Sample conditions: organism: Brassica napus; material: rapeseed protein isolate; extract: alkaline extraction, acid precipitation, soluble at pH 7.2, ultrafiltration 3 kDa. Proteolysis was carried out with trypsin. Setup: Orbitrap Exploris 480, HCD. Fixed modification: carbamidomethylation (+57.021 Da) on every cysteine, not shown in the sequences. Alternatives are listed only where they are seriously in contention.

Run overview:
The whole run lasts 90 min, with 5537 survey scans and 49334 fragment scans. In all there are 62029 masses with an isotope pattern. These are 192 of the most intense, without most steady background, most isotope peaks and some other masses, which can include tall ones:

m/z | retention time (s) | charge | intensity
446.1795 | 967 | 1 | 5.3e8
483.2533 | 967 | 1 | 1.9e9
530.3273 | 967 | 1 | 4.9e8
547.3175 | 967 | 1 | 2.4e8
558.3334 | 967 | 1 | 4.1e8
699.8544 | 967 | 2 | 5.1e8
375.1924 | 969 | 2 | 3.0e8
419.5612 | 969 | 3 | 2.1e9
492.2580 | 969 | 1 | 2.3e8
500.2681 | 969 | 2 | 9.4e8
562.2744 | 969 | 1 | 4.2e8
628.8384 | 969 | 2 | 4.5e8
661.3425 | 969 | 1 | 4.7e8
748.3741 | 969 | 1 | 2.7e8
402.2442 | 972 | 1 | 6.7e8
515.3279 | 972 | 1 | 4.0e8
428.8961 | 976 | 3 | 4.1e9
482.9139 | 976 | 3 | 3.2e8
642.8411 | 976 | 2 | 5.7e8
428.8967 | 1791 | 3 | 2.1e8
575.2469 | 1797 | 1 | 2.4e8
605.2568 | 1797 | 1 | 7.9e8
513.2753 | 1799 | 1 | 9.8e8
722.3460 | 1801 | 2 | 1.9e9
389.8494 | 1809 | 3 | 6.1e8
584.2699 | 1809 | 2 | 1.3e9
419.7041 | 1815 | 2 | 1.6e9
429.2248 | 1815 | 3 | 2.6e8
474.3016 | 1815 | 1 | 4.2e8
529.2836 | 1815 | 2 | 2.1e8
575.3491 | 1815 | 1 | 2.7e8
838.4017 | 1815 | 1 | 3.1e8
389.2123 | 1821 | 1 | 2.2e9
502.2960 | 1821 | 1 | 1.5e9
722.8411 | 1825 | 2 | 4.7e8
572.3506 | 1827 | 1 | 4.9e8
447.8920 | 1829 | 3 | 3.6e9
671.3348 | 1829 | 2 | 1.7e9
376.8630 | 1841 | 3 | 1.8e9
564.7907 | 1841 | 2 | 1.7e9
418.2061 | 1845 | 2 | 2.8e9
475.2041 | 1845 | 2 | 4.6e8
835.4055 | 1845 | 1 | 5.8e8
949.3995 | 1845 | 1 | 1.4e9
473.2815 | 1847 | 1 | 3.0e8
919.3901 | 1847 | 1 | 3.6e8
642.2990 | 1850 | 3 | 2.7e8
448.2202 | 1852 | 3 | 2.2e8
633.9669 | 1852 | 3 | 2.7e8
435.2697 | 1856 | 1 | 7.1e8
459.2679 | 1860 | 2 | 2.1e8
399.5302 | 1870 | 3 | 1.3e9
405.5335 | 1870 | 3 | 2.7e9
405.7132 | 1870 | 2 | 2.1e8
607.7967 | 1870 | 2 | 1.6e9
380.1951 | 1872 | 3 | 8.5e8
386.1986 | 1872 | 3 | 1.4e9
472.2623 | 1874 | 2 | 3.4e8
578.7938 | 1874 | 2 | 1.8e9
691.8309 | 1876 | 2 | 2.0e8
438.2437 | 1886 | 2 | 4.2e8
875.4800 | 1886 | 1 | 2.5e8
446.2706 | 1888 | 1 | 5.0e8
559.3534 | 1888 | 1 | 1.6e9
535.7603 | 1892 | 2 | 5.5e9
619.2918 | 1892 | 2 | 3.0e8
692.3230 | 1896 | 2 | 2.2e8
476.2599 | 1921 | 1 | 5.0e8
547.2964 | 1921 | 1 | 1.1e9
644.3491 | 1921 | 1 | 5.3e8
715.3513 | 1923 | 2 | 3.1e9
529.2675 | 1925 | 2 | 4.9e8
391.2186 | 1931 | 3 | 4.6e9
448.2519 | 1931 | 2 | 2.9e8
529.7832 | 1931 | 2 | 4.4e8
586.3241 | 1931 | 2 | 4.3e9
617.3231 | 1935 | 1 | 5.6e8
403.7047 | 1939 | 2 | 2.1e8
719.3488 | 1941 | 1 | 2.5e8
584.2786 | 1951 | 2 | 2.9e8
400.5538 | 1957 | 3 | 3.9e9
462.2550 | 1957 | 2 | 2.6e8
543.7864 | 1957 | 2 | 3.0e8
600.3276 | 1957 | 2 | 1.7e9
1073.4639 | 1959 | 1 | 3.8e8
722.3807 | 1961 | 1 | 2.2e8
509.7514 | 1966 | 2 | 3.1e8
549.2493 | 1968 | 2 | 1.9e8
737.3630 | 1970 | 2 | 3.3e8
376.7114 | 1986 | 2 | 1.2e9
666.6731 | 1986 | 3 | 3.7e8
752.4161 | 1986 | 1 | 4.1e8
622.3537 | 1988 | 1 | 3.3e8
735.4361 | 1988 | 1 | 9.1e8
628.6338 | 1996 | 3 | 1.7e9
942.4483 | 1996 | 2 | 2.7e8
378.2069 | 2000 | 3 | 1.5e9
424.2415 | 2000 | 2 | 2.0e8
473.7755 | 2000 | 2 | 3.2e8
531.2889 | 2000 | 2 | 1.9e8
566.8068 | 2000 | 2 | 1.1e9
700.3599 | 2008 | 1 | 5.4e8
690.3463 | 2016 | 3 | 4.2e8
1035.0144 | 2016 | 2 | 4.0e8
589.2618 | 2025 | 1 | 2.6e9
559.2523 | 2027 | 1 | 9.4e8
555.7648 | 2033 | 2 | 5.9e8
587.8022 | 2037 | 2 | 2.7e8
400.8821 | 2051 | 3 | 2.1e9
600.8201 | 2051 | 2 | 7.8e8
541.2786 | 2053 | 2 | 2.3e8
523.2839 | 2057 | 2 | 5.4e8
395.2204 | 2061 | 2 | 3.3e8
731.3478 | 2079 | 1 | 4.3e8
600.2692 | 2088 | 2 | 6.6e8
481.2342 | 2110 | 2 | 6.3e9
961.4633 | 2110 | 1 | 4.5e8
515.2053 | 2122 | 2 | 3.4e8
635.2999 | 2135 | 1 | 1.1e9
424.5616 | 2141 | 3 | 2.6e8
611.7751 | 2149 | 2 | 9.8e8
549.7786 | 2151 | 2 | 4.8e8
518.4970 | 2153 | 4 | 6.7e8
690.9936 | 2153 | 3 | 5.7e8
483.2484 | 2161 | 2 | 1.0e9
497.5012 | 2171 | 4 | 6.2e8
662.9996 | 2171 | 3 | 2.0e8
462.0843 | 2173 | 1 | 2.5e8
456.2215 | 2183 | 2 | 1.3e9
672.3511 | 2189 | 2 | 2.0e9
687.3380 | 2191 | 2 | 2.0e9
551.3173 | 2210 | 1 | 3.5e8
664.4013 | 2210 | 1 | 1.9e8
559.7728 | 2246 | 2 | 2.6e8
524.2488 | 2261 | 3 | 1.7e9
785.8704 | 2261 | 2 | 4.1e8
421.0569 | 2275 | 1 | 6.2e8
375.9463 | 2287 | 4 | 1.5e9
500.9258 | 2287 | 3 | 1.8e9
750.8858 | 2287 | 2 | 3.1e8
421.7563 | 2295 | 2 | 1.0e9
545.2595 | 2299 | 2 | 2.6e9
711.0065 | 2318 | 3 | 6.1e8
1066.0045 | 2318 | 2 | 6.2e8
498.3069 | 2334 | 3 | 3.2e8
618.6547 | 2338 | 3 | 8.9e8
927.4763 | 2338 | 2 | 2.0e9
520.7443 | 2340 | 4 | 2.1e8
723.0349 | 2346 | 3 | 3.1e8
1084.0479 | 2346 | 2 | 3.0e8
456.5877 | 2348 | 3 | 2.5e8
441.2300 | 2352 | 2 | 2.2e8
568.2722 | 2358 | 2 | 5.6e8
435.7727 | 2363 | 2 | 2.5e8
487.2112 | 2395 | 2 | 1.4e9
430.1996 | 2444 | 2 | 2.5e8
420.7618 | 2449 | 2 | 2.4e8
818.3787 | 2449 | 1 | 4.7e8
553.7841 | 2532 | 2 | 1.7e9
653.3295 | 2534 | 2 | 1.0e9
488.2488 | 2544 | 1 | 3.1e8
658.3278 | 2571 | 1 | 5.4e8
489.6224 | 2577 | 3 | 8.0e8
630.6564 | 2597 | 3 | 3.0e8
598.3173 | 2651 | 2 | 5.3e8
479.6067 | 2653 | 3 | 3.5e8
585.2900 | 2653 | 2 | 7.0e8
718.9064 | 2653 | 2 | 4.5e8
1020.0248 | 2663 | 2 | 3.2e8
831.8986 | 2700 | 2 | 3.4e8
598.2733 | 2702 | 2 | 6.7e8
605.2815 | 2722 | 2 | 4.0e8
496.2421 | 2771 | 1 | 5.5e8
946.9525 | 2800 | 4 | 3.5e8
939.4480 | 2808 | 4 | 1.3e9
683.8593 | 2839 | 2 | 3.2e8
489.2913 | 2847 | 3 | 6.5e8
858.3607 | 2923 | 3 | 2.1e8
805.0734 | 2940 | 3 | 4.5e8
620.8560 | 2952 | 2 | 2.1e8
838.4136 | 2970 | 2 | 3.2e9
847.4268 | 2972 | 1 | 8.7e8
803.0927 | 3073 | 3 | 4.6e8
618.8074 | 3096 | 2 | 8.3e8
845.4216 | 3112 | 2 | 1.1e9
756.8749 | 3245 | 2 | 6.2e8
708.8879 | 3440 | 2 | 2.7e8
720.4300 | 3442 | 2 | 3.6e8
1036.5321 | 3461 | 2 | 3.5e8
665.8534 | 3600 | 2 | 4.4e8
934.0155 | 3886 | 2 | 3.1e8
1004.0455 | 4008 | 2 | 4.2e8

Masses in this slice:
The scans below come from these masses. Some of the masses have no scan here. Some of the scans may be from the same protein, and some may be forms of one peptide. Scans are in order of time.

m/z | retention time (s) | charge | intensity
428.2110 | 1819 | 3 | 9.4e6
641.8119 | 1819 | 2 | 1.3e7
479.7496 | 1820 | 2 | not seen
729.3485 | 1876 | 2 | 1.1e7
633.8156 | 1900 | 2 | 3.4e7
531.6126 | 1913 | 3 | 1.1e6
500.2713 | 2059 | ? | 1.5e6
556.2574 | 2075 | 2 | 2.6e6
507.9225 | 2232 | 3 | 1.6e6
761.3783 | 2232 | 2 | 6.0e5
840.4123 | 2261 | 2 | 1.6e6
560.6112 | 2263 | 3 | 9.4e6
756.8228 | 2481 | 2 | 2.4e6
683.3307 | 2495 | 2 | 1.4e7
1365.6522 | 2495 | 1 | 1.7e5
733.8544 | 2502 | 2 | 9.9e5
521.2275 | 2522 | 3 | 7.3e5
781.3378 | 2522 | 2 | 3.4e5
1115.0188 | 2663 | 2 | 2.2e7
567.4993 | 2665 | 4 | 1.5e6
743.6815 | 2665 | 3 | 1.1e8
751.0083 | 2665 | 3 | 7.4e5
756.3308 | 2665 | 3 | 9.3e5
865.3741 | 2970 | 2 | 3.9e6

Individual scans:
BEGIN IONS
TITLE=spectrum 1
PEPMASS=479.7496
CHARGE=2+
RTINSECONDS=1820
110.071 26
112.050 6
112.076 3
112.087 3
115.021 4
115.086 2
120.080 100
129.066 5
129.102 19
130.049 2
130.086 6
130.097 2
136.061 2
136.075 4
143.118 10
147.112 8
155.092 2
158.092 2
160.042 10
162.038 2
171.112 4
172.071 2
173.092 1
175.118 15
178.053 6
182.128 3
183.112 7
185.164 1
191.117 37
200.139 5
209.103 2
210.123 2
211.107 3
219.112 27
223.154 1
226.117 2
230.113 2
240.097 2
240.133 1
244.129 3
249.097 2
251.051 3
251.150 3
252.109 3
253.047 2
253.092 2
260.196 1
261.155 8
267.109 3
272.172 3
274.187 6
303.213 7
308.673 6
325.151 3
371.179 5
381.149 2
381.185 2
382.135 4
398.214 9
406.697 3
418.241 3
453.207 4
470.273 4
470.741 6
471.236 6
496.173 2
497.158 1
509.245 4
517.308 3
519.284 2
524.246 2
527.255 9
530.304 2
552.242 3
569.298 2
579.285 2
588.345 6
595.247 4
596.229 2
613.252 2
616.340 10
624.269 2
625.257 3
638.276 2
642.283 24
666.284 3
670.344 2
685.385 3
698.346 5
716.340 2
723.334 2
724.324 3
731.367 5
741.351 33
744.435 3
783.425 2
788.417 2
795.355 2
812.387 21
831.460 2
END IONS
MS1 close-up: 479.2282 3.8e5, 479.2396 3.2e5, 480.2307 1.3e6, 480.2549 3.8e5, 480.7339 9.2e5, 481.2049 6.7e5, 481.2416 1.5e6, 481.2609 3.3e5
Peptide candidates: {"QVDPTDKR": "highly likely, 90%"}
Assignments:
175.118 → y1
303.213 → y2
418.241 → y3
519.284 → y4
616.340 → y5
308.673 → y5++
731.367 → y6
158.092 → y1-NH3
210.123 → b2-H2O
211.107 → b2-NH3
325.151 → b3-H2O
638.276 → b6-H2O
200.139 → a2
470.741 → precursor-H2O++
471.236 → precursor-NH3++
112.087 → R-NH3 immonium

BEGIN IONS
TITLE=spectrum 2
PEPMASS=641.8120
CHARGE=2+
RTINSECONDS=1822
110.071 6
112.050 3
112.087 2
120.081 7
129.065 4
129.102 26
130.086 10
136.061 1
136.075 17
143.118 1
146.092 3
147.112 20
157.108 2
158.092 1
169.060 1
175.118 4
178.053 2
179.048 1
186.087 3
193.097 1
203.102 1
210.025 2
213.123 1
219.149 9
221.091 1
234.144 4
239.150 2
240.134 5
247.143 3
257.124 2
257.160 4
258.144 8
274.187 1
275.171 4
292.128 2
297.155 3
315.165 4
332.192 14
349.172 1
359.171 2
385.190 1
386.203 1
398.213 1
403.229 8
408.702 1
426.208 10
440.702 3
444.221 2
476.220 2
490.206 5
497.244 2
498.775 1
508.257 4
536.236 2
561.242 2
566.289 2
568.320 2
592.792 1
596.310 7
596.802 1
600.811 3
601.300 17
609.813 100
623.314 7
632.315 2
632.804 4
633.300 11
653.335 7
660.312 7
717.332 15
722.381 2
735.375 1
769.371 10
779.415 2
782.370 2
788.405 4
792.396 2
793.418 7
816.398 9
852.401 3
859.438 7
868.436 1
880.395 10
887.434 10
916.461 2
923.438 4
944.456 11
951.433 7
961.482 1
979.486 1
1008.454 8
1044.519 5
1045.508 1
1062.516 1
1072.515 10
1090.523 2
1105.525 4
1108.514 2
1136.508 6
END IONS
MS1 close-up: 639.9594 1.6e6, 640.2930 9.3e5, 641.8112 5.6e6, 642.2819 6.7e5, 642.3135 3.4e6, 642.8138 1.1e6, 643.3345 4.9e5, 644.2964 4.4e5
Peptide candidates: {"RM[Oxidation]ADAVGYAGQK": "almost certain, 99%"}
Assignments:
147.112 → y1
275.171 → y2
332.192 → y3
403.229 → y4
566.289 → y5
623.314 → y6
722.381 → y7
793.418 → y8
979.486 → y10
490.206 → b4
561.242 → b5
660.312 → b6
717.332 → b7
359.171 → b7++
880.395 → b8
440.702 → b8++
951.433 → b9
476.220 → b9++
1008.454 → b10
1136.508 → b11
129.102 → y1-H2O
130.086 → y1-NH3
257.160 → y2-H2O
258.144 → y2-NH3
315.165 → y3-NH3
386.203 → y4-NH3
1062.516 → y11-CH4SO
1108.514 → y11-H2O
426.208 → b4-CH4SO
497.244 → b5-CH4SO
596.310 → b6-CH4SO
653.335 → b7-CH4SO
816.398 → b8-CH4SO
887.434 → b9-CH4SO
944.456 → b10-CH4SO
1072.515 → b11-CH4SO
632.315 → a6
852.401 → a8
923.438 → a9
609.813 → precursor-CH4SO++
632.804 → precursor-H2O++
633.300 → precursor-NH3++
257.124 → internal AGQ
292.128 → internal GYA
112.087 → R-NH3 immonium
136.075 → Y immonium

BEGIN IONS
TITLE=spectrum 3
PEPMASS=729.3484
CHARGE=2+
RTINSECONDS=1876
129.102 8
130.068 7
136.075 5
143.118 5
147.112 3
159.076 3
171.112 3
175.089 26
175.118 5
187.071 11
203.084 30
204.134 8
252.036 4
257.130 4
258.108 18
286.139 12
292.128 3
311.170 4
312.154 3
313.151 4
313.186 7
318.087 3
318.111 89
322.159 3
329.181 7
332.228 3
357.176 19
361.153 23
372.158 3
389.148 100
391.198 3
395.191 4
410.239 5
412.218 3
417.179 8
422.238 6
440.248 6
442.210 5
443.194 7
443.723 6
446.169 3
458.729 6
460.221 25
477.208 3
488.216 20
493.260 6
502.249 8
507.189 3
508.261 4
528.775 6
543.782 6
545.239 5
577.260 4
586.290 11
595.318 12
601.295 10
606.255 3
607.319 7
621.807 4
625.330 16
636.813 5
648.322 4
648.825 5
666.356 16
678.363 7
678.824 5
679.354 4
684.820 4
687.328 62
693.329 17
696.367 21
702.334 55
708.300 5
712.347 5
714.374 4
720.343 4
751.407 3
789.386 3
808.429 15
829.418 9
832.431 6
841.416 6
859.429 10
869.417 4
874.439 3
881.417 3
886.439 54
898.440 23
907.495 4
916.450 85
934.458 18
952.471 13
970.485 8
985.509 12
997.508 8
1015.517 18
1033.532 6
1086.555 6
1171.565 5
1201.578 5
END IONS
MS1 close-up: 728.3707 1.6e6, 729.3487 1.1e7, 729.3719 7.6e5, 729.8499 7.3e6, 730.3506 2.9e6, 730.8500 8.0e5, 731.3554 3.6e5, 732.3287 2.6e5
Peptide candidates: {"MADAVGYAGQK[Hex]GK": "more likely than not, 80%"}
Assignments:
147.112 → y1
204.134 → y2
679.354 → y5
970.485 → y8
203.084 → b2
318.111 → b3
389.148 → b4
488.216 → b5
545.239 → b6
708.300 → b7
129.102 → y1-H2O
175.089 → a2
361.153 → a4
460.221 → a5
720.343 → precursor-H2O++
258.108 → internal ADA
286.139 → internal DAV
292.128 → internal GYA
357.176 → internal ADAV
391.198 → internal AVGY
136.075 → Y immonium

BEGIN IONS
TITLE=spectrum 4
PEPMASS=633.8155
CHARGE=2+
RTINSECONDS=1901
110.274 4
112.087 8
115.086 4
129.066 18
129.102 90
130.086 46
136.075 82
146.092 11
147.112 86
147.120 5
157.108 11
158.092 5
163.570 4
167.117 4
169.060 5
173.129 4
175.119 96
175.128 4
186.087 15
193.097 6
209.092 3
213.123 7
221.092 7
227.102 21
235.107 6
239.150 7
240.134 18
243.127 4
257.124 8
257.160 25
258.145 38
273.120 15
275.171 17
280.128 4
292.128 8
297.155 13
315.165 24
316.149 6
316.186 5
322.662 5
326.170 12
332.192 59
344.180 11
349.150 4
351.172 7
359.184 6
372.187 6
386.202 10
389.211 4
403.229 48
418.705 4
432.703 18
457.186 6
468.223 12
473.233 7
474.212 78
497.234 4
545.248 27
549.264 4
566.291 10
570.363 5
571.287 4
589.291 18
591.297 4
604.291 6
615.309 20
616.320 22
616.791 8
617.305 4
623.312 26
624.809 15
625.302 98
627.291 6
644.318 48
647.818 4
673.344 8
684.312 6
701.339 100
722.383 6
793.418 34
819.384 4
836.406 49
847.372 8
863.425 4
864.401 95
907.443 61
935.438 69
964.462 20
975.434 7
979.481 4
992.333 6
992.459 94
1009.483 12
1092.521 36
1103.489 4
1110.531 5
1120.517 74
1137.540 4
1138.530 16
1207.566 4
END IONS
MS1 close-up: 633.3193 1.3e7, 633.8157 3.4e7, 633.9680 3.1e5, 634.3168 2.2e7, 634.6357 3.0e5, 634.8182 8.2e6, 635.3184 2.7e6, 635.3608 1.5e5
Relative to scan 2, the neutral mass is about 15.99 Da lighter. Recurring here: scan 2's y2, y3, y4, y5, y6, y7, y8 and y10. Shifted by that mass, divided by the ion's charge: that scan's b4 to 474.212, b5 to 545.248, b6 to 644.318, b7 to 701.339, b7++ to 351.172.
Peptide candidates: {"RMADAVGYAGQK": "almost certain, 99%"}
Assignments:
147.112 → y1
275.171 → y2
332.192 → y3
403.229 → y4
566.291 → y5
623.312 → y6
722.383 → y7
793.418 → y8
979.481 → y10
1110.531 → y11
359.184 → b3
474.212 → b4
545.248 → b5
644.318 → b6
322.662 → b6++
701.339 → b7
351.172 → b7++
864.401 → b8
432.703 → b8++
935.438 → b9
468.223 → b9++
992.459 → b10
1120.517 → b11
129.102 → y1-H2O
130.086 → y1-NH3
257.160 → y2-H2O
258.145 → y2-NH3
315.165 → y3-NH3
386.202 → y4-NH3
549.264 → y5-NH3
1092.521 → y11-H2O
457.186 → b4-NH3
627.291 → b6-NH3
684.312 → b7-NH3
847.372 → b8-NH3
975.434 → b10-NH3
1103.489 → b11-NH3
616.320 → a6
673.344 → a7
836.406 → a8
907.443 → a9
964.462 → a10
624.809 → precursor-H2O++
625.302 → precursor-NH3++
129.066 → internal AG
158.092 → internal GQ-CO
186.087 → internal GQ
193.097 → internal GY-CO
221.092 → internal GY
235.107 → internal YA
257.124 → internal AGQ
292.128 → internal GYA
349.150 → internal GYAG
112.087 → R-NH3 immonium
136.075 → Y immonium

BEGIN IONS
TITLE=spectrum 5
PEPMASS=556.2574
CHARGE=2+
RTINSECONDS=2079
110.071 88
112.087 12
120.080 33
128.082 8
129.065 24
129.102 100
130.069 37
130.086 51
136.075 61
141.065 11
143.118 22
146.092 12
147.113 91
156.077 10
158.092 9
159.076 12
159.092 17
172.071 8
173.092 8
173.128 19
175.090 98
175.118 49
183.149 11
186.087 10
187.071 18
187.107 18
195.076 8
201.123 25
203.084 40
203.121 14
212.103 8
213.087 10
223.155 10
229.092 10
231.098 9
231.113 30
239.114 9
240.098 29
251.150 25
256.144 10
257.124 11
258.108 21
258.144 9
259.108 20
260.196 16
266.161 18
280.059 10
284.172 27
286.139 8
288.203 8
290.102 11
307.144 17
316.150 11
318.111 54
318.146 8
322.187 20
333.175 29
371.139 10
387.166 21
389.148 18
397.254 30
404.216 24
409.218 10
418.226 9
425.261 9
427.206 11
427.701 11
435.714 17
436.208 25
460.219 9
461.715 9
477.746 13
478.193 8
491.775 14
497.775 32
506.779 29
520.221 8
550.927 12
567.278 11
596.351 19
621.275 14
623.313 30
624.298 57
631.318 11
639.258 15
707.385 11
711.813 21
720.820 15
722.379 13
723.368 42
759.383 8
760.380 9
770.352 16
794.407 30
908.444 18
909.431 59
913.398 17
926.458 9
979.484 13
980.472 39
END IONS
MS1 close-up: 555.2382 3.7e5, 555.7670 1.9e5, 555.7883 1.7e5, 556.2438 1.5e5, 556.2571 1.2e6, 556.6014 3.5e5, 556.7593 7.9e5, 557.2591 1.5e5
Peptide candidates: {"MADAVGYAGQ[Deamidated]K": "highly likely, 95%"}
Assignments:
147.113 → y1
333.175 → y3
404.216 → y4
567.278 → y5
624.298 → y6
723.368 → y7
794.407 → y8
909.431 → y9
980.472 → y10
203.084 → b2
318.111 → b3
389.148 → b4
129.102 → y1-H2O
130.086 → y1-NH3
258.144 → y2-H2O
316.150 → y3-NH3
371.139 → b4-H2O
175.090 → a2
258.108 → internal ADA
286.139 → internal DAV
136.075 → Y immonium

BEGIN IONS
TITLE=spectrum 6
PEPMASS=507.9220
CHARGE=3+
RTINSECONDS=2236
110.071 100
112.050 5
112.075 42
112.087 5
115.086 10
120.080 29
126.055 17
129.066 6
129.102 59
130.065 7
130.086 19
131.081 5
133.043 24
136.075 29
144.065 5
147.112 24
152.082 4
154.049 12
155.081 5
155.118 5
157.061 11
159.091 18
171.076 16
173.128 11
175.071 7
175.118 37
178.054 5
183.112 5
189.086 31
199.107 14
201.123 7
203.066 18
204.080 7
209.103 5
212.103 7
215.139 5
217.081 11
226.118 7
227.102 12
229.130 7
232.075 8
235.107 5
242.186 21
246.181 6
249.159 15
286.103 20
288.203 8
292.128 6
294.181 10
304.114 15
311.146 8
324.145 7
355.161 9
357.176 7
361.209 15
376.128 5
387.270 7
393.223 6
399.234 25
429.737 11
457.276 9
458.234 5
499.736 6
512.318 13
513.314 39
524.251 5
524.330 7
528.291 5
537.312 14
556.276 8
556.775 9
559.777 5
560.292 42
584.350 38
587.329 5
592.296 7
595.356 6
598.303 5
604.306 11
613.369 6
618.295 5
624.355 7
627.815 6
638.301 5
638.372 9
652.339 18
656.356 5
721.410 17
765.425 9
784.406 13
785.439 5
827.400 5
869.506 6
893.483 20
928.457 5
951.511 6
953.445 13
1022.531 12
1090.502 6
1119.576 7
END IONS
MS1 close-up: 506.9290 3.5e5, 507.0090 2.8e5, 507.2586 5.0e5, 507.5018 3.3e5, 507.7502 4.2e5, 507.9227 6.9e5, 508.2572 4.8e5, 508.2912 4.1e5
Peptide candidates: {"SDTVPEQLDYAKR": "almost certain, 99%"}
Assignments:
175.118 → y1
537.312 → y4
652.339 → y5
765.425 → y6
893.483 → y7
1022.531 → y8
1119.576 → y9
560.292 → y9++
203.066 → b2
304.114 → b3
286.103 → b3-H2O
175.071 → a2
112.087 → R-NH3 immonium
136.075 → Y immonium

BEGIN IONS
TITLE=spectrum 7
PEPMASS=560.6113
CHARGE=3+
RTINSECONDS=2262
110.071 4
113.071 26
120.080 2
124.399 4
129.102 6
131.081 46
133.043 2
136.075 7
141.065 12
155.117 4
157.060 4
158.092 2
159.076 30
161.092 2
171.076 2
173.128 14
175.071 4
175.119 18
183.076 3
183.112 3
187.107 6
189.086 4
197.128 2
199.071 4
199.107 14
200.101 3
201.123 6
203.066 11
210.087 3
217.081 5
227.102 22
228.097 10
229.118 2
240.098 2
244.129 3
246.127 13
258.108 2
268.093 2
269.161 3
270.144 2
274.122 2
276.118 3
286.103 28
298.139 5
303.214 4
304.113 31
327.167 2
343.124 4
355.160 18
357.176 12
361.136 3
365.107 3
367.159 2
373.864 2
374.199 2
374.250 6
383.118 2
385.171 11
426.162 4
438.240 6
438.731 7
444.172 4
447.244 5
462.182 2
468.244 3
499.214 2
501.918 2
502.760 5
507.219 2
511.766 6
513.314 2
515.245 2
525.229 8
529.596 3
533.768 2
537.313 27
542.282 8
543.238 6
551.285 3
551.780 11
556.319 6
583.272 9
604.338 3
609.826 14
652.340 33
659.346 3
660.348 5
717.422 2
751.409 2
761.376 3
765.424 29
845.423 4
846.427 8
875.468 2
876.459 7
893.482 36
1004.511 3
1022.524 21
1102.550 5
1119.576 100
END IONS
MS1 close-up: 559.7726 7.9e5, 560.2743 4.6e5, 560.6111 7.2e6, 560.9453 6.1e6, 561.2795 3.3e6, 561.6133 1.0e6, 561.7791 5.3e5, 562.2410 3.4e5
Relative to scan 6, this peptide measures about 158.07 Da heavier. Shared peaks include scan 6's y1, y4, y5, y6, y7, y8 and y9. Moved by the same mass: scan 6's b2 to 361.136 (b4 here), b3 to 462.182 (b5 here).
Peptide candidates: {"GTSDTVPEQLDYAKR": "almost certain, 99%"}
Assignments:
175.119 → y1
303.214 → y2
374.250 → y3
537.313 → y4
269.161 → y4++
652.340 → y5
765.424 → y6
893.482 → y7
447.244 → y7++
1022.524 → y8
511.766 → y8++
1119.576 → y9
609.826 → y10++
660.348 → y11++
761.376 → y13++
159.076 → b2
361.136 → b4
462.182 → b5
158.092 → y1-NH3
875.468 → y7-H2O
876.459 → y7-NH3
438.240 → y7-H2O++
438.731 → y7-NH3++
1004.511 → y8-H2O
502.760 → y8-H2O++
1102.550 → y9-NH3
551.285 → y9-H2O++
551.780 → y9-NH3++
141.065 → b2-H2O
228.097 → b3-H2O
343.124 → b4-H2O
444.172 → b5-H2O
543.238 → b6-H2O
131.081 → a2
161.092 → internal TS-CO
171.076 → internal TS-H2O
173.128 → internal TV-CO
175.071 → internal SD-CO
183.112 → internal TV-H2O
189.086 → internal TS
197.128 → internal VP
199.071 → internal DT-H2O
199.107 → internal PE-CO
201.123 → internal TV
203.066 → internal SD
217.081 → internal DT
227.102 → internal PE
229.118 → internal LD
240.098 → internal EQ-H2O
258.108 → internal EQ
286.103 → internal TSD-H2O
304.113 → internal TSD
355.160 → internal PEQ
357.176 → internal QLD
468.244 → internal PEQL
583.272 → internal PEQLD
136.075 → Y immonium

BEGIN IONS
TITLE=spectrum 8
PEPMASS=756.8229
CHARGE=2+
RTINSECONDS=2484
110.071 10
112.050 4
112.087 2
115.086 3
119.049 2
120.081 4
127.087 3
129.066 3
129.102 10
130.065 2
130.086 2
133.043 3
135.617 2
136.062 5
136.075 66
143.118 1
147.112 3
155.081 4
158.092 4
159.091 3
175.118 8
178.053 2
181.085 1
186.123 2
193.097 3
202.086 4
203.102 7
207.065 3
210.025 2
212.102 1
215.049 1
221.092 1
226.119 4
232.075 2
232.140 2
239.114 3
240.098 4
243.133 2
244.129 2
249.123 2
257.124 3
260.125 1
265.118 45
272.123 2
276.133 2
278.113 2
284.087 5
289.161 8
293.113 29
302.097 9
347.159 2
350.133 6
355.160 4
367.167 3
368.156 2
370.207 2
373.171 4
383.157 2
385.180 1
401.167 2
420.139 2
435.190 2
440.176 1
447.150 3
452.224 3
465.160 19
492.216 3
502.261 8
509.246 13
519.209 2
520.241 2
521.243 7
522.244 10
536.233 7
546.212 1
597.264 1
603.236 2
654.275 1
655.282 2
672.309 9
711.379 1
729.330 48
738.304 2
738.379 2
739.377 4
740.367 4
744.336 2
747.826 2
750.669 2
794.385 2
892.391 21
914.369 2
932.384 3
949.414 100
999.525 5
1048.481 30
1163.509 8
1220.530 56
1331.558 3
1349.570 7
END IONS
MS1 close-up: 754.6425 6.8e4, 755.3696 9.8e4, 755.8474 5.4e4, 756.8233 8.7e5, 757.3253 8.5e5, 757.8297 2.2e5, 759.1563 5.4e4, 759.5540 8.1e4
Peptide candidates: {"YEGDVGYGYGYGGR": "almost certain, 99%"}
Assignments:
175.118 → y1
232.140 → y2
289.161 → y3
452.224 → y4
509.246 → y5
672.309 → y6
729.330 → y7
892.391 → y8
949.414 → y9
1048.481 → y10
1163.509 → y11
1220.530 → y12
1349.570 → y13
293.113 → b2
350.133 → b3
465.160 → b4
158.092 → y1-NH3
492.216 → y5-NH3
655.282 → y6-NH3
932.384 → y9-NH3
1331.558 → y13-H2O
447.150 → b4-H2O
603.236 → b6-H2O
265.118 → a2
193.097 → internal GY-CO
221.092 → internal GY
272.123 → internal GDV
278.113 → internal GYG
284.087 → internal EGD-H2O
302.097 → internal EGD
401.167 → internal EGDV
112.087 → R-NH3 immonium
136.075 → Y immonium

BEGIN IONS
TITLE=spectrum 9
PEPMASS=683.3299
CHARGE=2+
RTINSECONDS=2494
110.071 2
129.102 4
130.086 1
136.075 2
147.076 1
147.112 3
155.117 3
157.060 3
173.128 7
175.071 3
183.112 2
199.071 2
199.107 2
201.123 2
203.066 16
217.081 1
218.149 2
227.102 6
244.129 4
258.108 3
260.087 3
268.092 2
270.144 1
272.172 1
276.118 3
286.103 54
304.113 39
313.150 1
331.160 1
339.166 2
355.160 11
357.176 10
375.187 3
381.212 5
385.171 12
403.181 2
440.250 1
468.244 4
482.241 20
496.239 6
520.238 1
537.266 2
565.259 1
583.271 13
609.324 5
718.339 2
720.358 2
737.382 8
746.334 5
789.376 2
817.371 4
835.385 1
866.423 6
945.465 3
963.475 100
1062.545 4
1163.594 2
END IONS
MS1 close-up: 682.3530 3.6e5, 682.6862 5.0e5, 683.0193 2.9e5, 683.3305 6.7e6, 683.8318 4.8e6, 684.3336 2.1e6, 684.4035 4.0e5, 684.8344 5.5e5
Compared with scan 6, the neutral mass is about 156.10 Da lighter. Shared peaks include that scan's b2 and b3. Shifted by that mass: that scan's y4 to 381.212 (y3 here), y5 to 496.239 (y4 here), y6 to 609.324 (y5 here), y7 to 737.382 (y6 here), y8 to 866.423 (y7 here).
Peptide candidates: {"SDTVPEQLDYAK": "almost certain, 99%"}
Assignments:
147.112 → y1
218.149 → y2
381.212 → y3
496.239 → y4
609.324 → y5
737.382 → y6
866.423 → y7
963.475 → y8
482.241 → y8++
1062.545 → y9
1163.594 → y10
203.066 → b2
304.113 → b3
403.181 → b4
129.102 → y1-H2O
130.086 → y1-NH3
201.123 → y2-NH3
720.358 → y6-NH3
945.465 → y8-H2O
286.103 → b3-H2O
385.171 → b4-H2O
175.071 → a2
276.118 → a3
375.187 → a4
199.071 → internal DT-H2O
199.107 → internal PE-CO
217.081 → internal DT
227.102 → internal PE
258.108 → internal EQ
355.160 → internal PEQ
357.176 → internal QLD
468.244 → internal PEQL
520.238 → internal QLDY
583.271 → internal PEQLD
746.334 → internal PEQLDY
136.075 → Y immonium

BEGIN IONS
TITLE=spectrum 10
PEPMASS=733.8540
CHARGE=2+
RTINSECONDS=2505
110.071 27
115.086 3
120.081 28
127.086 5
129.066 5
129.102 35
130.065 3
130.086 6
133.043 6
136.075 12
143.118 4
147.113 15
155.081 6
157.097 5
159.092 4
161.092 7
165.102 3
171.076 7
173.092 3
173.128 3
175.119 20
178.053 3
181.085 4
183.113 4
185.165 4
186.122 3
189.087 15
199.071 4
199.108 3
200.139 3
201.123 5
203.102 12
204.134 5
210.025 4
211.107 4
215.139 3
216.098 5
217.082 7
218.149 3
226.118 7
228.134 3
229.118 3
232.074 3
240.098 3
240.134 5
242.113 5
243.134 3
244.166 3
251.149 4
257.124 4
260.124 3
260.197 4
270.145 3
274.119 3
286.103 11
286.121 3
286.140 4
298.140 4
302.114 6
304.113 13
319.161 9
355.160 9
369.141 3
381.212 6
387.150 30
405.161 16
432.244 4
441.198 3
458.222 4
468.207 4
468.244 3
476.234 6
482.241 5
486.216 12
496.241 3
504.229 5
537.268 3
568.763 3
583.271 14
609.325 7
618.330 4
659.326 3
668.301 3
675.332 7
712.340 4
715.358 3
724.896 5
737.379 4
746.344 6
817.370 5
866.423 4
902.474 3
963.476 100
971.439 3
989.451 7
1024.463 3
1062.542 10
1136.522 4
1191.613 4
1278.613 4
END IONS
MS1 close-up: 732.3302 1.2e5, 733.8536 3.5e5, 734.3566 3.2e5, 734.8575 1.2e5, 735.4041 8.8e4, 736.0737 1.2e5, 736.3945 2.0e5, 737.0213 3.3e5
Compared with scan 9, this peptide measures about 101.05 Da heavier. Shared peaks include scan 9's y3, y4, y5, y6, y7, y8, y8++ and y9. Shifted by that mass: scan 9's b2 to 304.113 (b3 here), b3 to 405.161 (b4 here), b4 to 504.229 (b5 here).
Peptide candidates: {"TSDTVPEQLDYAK": "almost certain, 99%"}
Assignments:
147.113 → y1
218.149 → y2
381.212 → y3
496.241 → y4
609.325 → y5
737.379 → y6
866.423 → y7
963.476 → y8
482.241 → y8++
1062.542 → y9
1278.613 → y11
189.087 → b2
304.113 → b3
405.161 → b4
504.229 → b5
129.102 → y1-H2O
130.086 → y1-NH3
200.139 → y2-H2O
201.123 → y2-NH3
171.076 → b2-H2O
286.103 → b3-H2O
387.150 → b4-H2O
486.216 → b5-H2O
583.271 → b6-H2O
161.092 → a2
476.234 → a5
199.071 → internal DT-H2O
217.082 → internal DT
229.118 → internal LD
355.160 → internal PEQ
468.244 → internal PEQL
136.075 → Y immonium

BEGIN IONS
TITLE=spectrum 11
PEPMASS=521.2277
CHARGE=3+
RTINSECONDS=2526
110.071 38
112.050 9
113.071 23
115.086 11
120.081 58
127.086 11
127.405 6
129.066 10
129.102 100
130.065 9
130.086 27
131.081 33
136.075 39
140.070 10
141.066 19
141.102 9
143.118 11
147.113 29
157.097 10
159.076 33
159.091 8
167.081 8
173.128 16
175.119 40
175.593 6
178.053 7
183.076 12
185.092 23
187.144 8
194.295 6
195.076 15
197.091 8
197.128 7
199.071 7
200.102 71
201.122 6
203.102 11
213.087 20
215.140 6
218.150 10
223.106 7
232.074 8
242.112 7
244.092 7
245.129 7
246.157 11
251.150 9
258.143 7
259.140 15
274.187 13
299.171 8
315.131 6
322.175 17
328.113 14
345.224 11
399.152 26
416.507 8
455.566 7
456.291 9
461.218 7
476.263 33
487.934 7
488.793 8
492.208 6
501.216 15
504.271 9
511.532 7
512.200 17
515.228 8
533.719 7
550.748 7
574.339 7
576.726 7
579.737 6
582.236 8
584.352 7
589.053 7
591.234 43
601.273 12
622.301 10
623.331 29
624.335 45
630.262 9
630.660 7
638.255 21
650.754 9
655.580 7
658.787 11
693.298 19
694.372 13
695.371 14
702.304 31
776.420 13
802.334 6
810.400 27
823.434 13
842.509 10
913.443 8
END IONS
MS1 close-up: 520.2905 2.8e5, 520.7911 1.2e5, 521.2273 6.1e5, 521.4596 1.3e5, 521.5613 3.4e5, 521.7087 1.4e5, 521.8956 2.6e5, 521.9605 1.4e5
Compared with scan 7, this peptide measures about 118.15 Da lighter. Shared peaks include scan 7's b2. Moved by the same mass, divided by the ion's charge: scan 7's y10++ to 550.748 (y9++ here), y11++ to 601.273 (y10++ here), y13++ to 702.304 (y12++ here).
Peptide candidates: {"GTSDTVPEQLDYAK with a calcium ion in place of two protons (+37.947 Da); the site is not settled": "highly likely, 90%"}
Assignments:
147.113 → y1
218.150 → y2
501.216 → y8++
550.748 → y9++
601.273 → y10++
658.787 → y11++
702.304 → y12++
159.076 → b2
129.102 → y1-H2O
130.086 → y1-NH3
201.122 → y2-NH3
492.208 → y8-H2O++
693.298 → y12-H2O++
141.066 → b2-H2O
131.081 → a2
515.228 → precursor-H2O+++
136.075 → Y immonium

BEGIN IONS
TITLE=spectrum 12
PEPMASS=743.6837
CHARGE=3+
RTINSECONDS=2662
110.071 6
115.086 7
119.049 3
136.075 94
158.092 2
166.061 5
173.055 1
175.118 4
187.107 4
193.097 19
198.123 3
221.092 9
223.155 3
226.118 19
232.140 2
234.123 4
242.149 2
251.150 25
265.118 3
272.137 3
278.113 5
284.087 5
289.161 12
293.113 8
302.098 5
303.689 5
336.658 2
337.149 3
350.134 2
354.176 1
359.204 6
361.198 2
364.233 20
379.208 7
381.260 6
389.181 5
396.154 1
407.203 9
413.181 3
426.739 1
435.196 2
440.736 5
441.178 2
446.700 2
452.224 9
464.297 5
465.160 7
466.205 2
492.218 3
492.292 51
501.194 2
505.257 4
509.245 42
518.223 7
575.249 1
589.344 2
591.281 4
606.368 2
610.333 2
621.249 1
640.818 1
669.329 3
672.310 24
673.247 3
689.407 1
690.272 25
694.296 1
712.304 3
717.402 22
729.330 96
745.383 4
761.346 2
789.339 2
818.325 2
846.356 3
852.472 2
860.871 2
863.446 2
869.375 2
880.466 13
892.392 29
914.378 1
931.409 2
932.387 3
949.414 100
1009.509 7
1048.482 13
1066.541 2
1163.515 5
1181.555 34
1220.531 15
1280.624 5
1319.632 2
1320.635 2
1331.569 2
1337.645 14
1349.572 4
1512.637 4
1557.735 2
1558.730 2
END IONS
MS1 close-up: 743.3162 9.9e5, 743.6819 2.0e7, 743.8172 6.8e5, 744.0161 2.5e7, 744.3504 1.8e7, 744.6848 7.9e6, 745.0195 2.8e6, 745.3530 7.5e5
Against scan 8, this peptide measures about 716.40 Da heavier. Shared peaks include scan 8's y6, y7, y8, y9, y10, y11, y12 and y13. Moved by the same mass: scan 8's b2 to 1009.509 (b8 here), b4 to 1181.555 (b10 here).
Peptide candidates: {"IHLQPQYEGDVGYGYGYGGR": "almost certain, 99%"}
Assignments:
175.118 → y1
232.140 → y2
289.161 → y3
452.224 → y4
509.245 → y5
672.310 → y6
336.658 → y6++
729.330 → y7
892.392 → y8
446.700 → y8++
949.414 → y9
1048.482 → y10
1163.515 → y11
1220.531 → y12
1349.572 → y13
1512.637 → y14
869.375 → y16++
251.150 → b2
364.233 → b3
492.292 → b4
589.344 → b5
717.402 → b6
359.204 → b6++
880.466 → b7
440.736 → b7++
1009.509 → b8
505.257 → b8++
1181.555 → b10
591.281 → b10++
1280.624 → b11
640.818 → b11++
1337.645 → b12
669.329 → b12++
1557.735 → b14
158.092 → y1-NH3
272.137 → y3-NH3
435.196 → y4-NH3
492.218 → y5-NH3
712.304 → y7-NH3
932.387 → y9-NH3
1331.569 → y13-H2O
860.871 → y16-NH3++
863.446 → b7-NH3
1319.632 → b12-H2O
223.155 → a2
464.297 → a4
689.407 → a6
852.472 → a7
173.055 → internal GD
193.097 → internal GY-CO
198.123 → internal QP-CO
221.092 → internal GY
226.118 → internal QP
242.149 → internal LQ
265.118 → internal YE-CO
278.113 → internal GYG
284.087 → internal EGD-H2O
293.113 → internal YE
302.098 → internal EGD
350.134 → internal YEG
354.176 → internal QPQ
379.208 → internal HLQ
389.181 → internal PQY
441.178 → internal GYGY
465.160 → internal YEGD
518.223 → internal PQYE
690.272 → internal PQYEGD
110.071 → H immonium
136.075 → Y immonium
1320.635 → b12-H2O 13C
1558.730 → b14 13C

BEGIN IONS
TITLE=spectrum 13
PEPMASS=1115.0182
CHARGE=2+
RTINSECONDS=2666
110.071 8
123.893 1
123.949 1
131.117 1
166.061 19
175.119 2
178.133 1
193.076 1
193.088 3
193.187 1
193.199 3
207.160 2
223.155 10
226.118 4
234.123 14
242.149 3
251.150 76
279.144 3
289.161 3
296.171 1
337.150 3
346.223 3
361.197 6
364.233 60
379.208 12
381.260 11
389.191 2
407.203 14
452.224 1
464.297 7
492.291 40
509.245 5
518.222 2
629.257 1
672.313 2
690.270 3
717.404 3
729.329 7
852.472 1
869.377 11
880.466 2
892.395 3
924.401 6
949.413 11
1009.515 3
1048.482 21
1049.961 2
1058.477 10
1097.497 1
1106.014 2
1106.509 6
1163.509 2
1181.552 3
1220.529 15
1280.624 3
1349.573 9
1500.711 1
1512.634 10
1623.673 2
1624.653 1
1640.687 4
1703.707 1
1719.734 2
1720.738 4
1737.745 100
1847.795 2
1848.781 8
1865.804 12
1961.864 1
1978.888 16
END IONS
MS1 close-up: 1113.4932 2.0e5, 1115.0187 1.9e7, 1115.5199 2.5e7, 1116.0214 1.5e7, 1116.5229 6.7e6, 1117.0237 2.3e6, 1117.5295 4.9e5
The same neutral mass as scan 12, in a different charge state and at about the same time. The peaks in common include that scan's y8, y9, y10, y11, y12, y13, y14 and y16++.
Peptide candidates: {"IHLQPQYEGDVGYGYGYGGR": "almost certain, 99%"}
Assignments:
175.119 → y1
289.161 → y3
452.224 → y4
509.245 → y5
672.313 → y6
729.329 → y7
892.395 → y8
949.413 → y9
1048.482 → y10
1163.509 → y11
1220.529 → y12
1349.573 → y13
1512.634 → y14
1640.687 → y15
1737.745 → y16
869.377 → y16++
1865.804 → y17
1978.888 → y18
1058.477 → y19++
251.150 → b2
364.233 → b3
492.291 → b4
717.404 → b6
880.466 → b7
1009.515 → b8
1181.552 → b10
1280.624 → b11
1500.711 → b13
1623.673 → y15-NH3
1719.734 → y16-H2O
1847.795 → y17-H2O
1848.781 → y17-NH3
924.401 → y17-H2O++
1961.864 → y18-NH3
1049.961 → y19-NH3++
346.223 → b3-H2O
223.155 → a2
464.297 → a4
852.472 → a7
1106.014 → precursor-H2O++
1106.509 → precursor-NH3++
226.118 → internal QP
242.149 → internal LQ
379.208 → internal HLQ
518.222 → internal PQYE
690.270 → internal PQYEGD
110.071 → H immonium
1720.738 → y16-H2O 13C

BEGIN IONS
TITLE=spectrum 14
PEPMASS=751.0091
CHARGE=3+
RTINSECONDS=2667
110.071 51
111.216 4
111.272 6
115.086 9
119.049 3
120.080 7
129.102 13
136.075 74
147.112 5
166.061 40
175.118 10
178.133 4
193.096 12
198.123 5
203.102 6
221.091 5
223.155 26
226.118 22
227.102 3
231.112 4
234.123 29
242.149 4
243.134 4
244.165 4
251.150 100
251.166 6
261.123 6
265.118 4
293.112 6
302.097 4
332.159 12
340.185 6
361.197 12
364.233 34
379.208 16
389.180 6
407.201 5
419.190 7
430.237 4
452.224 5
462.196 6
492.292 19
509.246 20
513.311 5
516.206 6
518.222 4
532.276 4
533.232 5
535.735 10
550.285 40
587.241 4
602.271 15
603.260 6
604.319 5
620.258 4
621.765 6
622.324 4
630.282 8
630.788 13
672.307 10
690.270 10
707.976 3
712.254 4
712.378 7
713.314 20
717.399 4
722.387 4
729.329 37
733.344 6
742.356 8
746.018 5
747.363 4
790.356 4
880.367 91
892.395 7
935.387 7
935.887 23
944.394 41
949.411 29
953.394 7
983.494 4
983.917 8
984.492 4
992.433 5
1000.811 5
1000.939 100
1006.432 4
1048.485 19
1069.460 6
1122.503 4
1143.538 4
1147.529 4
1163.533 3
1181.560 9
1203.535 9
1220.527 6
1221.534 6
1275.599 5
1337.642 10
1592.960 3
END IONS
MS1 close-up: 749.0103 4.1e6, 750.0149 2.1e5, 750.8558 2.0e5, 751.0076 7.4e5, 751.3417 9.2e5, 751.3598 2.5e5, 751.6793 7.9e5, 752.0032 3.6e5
Relative to scan 12, the neutral mass is about 21.98 Da heavier. The peaks in common include scan 12's y4, y5, y6, y7, y8, y9, y10 and y12. Moved by the same mass, divided by the ion's charge: that scan's b10 to 1203.535, b10++ to 602.271, y16++ to 880.367.
Peptide candidates: {"IHLQPQYEGDVGYGYGYGGR and a sodium ion in place of a proton (+21.982 Da), position not fixed by the fragments": "highly likely, 90%"}
Assignments:
175.118 → y1
452.224 → y4
509.246 → y5
672.307 → y6
729.329 → y7
892.395 → y8
949.411 → y9
1048.485 → y10
1220.527 → y12
880.367 → y16++
944.394 → y17++
1000.939 → y18++
1069.460 → y19++
713.314 → y19+++
251.150 → b2
364.233 → b3
492.292 → b4
717.399 → b6
1203.535 → b10
602.271 → b10++
790.356 → b14++
935.387 → y17-H2O++
935.887 → y17-NH3++
992.433 → y18-NH3++
223.155 → a2
193.096 → internal GY-CO
198.123 → internal QP-CO
221.091 → internal GY
226.118 → internal QP
242.149 → internal LQ
379.208 → internal HLQ
389.180 → internal PQY
712.254 → internal PQYE[Cation:Na]GD
110.071 → H immonium
136.075 → Y immonium
1221.534 → y12 13C

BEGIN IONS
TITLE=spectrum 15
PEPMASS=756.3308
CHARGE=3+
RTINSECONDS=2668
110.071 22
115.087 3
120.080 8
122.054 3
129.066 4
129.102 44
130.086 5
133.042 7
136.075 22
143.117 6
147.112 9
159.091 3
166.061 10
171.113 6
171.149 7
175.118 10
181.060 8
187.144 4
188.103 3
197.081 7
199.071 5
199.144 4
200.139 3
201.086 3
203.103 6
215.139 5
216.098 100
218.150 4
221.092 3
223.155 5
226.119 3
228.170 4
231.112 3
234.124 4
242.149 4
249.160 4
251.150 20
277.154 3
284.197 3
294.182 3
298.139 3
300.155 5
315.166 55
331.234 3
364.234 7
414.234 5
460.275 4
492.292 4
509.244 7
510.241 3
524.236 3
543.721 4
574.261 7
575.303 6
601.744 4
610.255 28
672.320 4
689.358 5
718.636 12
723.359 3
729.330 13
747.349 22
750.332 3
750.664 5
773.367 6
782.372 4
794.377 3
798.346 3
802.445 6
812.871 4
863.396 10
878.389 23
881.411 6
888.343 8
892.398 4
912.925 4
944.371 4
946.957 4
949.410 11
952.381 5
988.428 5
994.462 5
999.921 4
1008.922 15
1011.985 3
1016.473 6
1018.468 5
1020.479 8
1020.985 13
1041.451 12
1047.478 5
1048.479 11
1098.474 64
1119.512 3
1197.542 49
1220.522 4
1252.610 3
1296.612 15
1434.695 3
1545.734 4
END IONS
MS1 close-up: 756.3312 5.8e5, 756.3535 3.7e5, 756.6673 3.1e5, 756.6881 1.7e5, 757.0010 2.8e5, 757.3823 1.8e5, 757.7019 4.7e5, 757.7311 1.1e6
Against scan 12, this peptide measures about 37.94 Da heavier. The peaks in common include scan 12's y1, y5, y6, y7, y8, y9, y10 and y12. Moved by the same mass, divided by the ion's charge: scan 12's b8++ to 524.236, b10++ to 610.255, y16++ to 888.343.
Peptide candidates: {"IHLQPQYEGDVGYGYGYGGR + a calcium ion in place of two protons (+37.947 Da) (site open)": "highly likely, 90%"}
Assignments:
175.118 → y1
509.244 → y5
672.320 → y6
729.330 → y7
892.398 → y8
949.410 → y9
1048.479 → y10
1220.522 → y12
888.343 → y16++
952.381 → y17++
1008.922 → y18++
718.636 → y19+++
251.150 → b2
364.234 → b3
492.292 → b4
524.236 → b8++
610.255 → b10++
798.346 → b14++
999.921 → y18-H2O++
601.744 → b10-NH3++
223.155 → a2
750.332 → precursor-H2O+++
750.664 → precursor-NH3+++
110.071 → H immonium
136.075 → Y immonium

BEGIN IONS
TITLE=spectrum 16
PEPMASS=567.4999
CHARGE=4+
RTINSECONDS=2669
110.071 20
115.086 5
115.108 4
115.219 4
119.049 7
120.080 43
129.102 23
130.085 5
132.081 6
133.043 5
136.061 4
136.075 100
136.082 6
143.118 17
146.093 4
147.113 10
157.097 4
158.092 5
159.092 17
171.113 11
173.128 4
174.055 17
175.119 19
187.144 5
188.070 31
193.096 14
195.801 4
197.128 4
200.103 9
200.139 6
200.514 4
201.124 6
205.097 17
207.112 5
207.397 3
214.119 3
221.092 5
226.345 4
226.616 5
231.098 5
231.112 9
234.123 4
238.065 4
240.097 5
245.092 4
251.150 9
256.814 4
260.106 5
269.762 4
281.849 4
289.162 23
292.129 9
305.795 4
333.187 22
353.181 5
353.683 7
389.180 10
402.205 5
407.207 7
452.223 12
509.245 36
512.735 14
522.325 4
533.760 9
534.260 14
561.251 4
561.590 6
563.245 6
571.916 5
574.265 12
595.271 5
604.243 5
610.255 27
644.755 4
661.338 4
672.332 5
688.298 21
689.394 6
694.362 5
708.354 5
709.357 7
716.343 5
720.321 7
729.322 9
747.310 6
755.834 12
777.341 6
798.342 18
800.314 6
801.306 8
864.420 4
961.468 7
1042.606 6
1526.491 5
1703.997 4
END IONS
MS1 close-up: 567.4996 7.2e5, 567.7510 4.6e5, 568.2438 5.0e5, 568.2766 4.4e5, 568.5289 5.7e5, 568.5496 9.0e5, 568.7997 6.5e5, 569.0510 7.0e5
The same neutral mass as scan 15, in a different charge state and at about the same time. A modification may sit on another residue here, which would move the fragments between the two sites. Recurring here: scan 15's b2, b10++, b14++, y1, y5 and y7.
Peptide candidates: {"IHLQPQYEGDVGYGYGYGGR and a calcium ion in place of two protons (+37.947 Da), position not fixed by the fragments": "highly likely, 90%"}
Assignments:
175.119 → y1
289.162 → y3
452.223 → y4
226.616 → y4++
509.245 → y5
729.322 → y7
251.150 → b2
533.760 → b9++
610.255 → b10++
688.298 → b12++
798.342 → b14++
158.092 → y1-NH3
563.245 → precursor-NH3++++
389.180 → internal PQY
110.071 → H immonium
136.075 → Y immonium

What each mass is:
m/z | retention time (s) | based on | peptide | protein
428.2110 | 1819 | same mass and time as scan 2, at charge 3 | RM[Oxidation]ADAVGYAGQK | S2
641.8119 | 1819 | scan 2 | RM[Oxidation]ADAVGYAGQK | S2
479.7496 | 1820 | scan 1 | QVDPTDKR | S2
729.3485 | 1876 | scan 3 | MADAVGYAGQK[Hex]GK (uncertain) | S2, if the peptide is right
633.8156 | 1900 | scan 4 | RMADAVGYAGQK | S2
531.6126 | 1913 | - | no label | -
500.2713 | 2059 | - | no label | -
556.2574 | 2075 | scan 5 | MADAVGYAGQ[Deamidated]K | S2
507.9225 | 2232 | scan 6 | SDTVPEQLDYAKR | S2
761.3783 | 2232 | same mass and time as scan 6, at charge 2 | SDTVPEQLDYAKR | S2
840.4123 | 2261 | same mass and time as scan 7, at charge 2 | GTSDTVPEQLDYAKR | S2
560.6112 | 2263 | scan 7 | GTSDTVPEQLDYAKR | S2
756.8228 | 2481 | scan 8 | YEGDVGYGYGYGGR | S2
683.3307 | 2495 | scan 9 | SDTVPEQLDYAK | S2
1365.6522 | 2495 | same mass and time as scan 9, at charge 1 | SDTVPEQLDYAK | S2
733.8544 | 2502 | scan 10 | TSDTVPEQLDYAK | S2
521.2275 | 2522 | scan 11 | GTSDTVPEQLDYAK + a calcium ion in place of two protons (+37.947 Da) (site open) | S2
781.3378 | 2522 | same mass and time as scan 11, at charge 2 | GTSDTVPEQLDYAK plus a calcium ion in place of two protons (+37.947 Da), site not determined | S2
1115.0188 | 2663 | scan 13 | IHLQPQYEGDVGYGYGYGGR | S2
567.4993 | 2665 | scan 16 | IHLQPQYEGDVGYGYGYGGR, carrying a calcium ion in place of two protons (+37.947 Da) at an undetermined site | S2
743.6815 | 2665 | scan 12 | IHLQPQYEGDVGYGYGYGGR | S2
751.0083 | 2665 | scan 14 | IHLQPQYEGDVGYGYGYGGR plus a sodium ion in place of a proton (+21.982 Da), site not determined | S2
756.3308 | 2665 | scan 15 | IHLQPQYEGDVGYGYGYGGR with a calcium ion in place of two protons (+37.947 Da); the site is not settled | S2
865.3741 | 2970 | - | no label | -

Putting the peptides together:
- Scans 1, 2, 4, 5, 6, 7, 8, 9, 10, 11, 12, 13, 14, 15 and 16: 10 peptides of Oleosin S2-2 (S2, C3S7F1). These scans cover residues 9-36 and 128-154 of its 188 residues. Scan 3 may belong here too.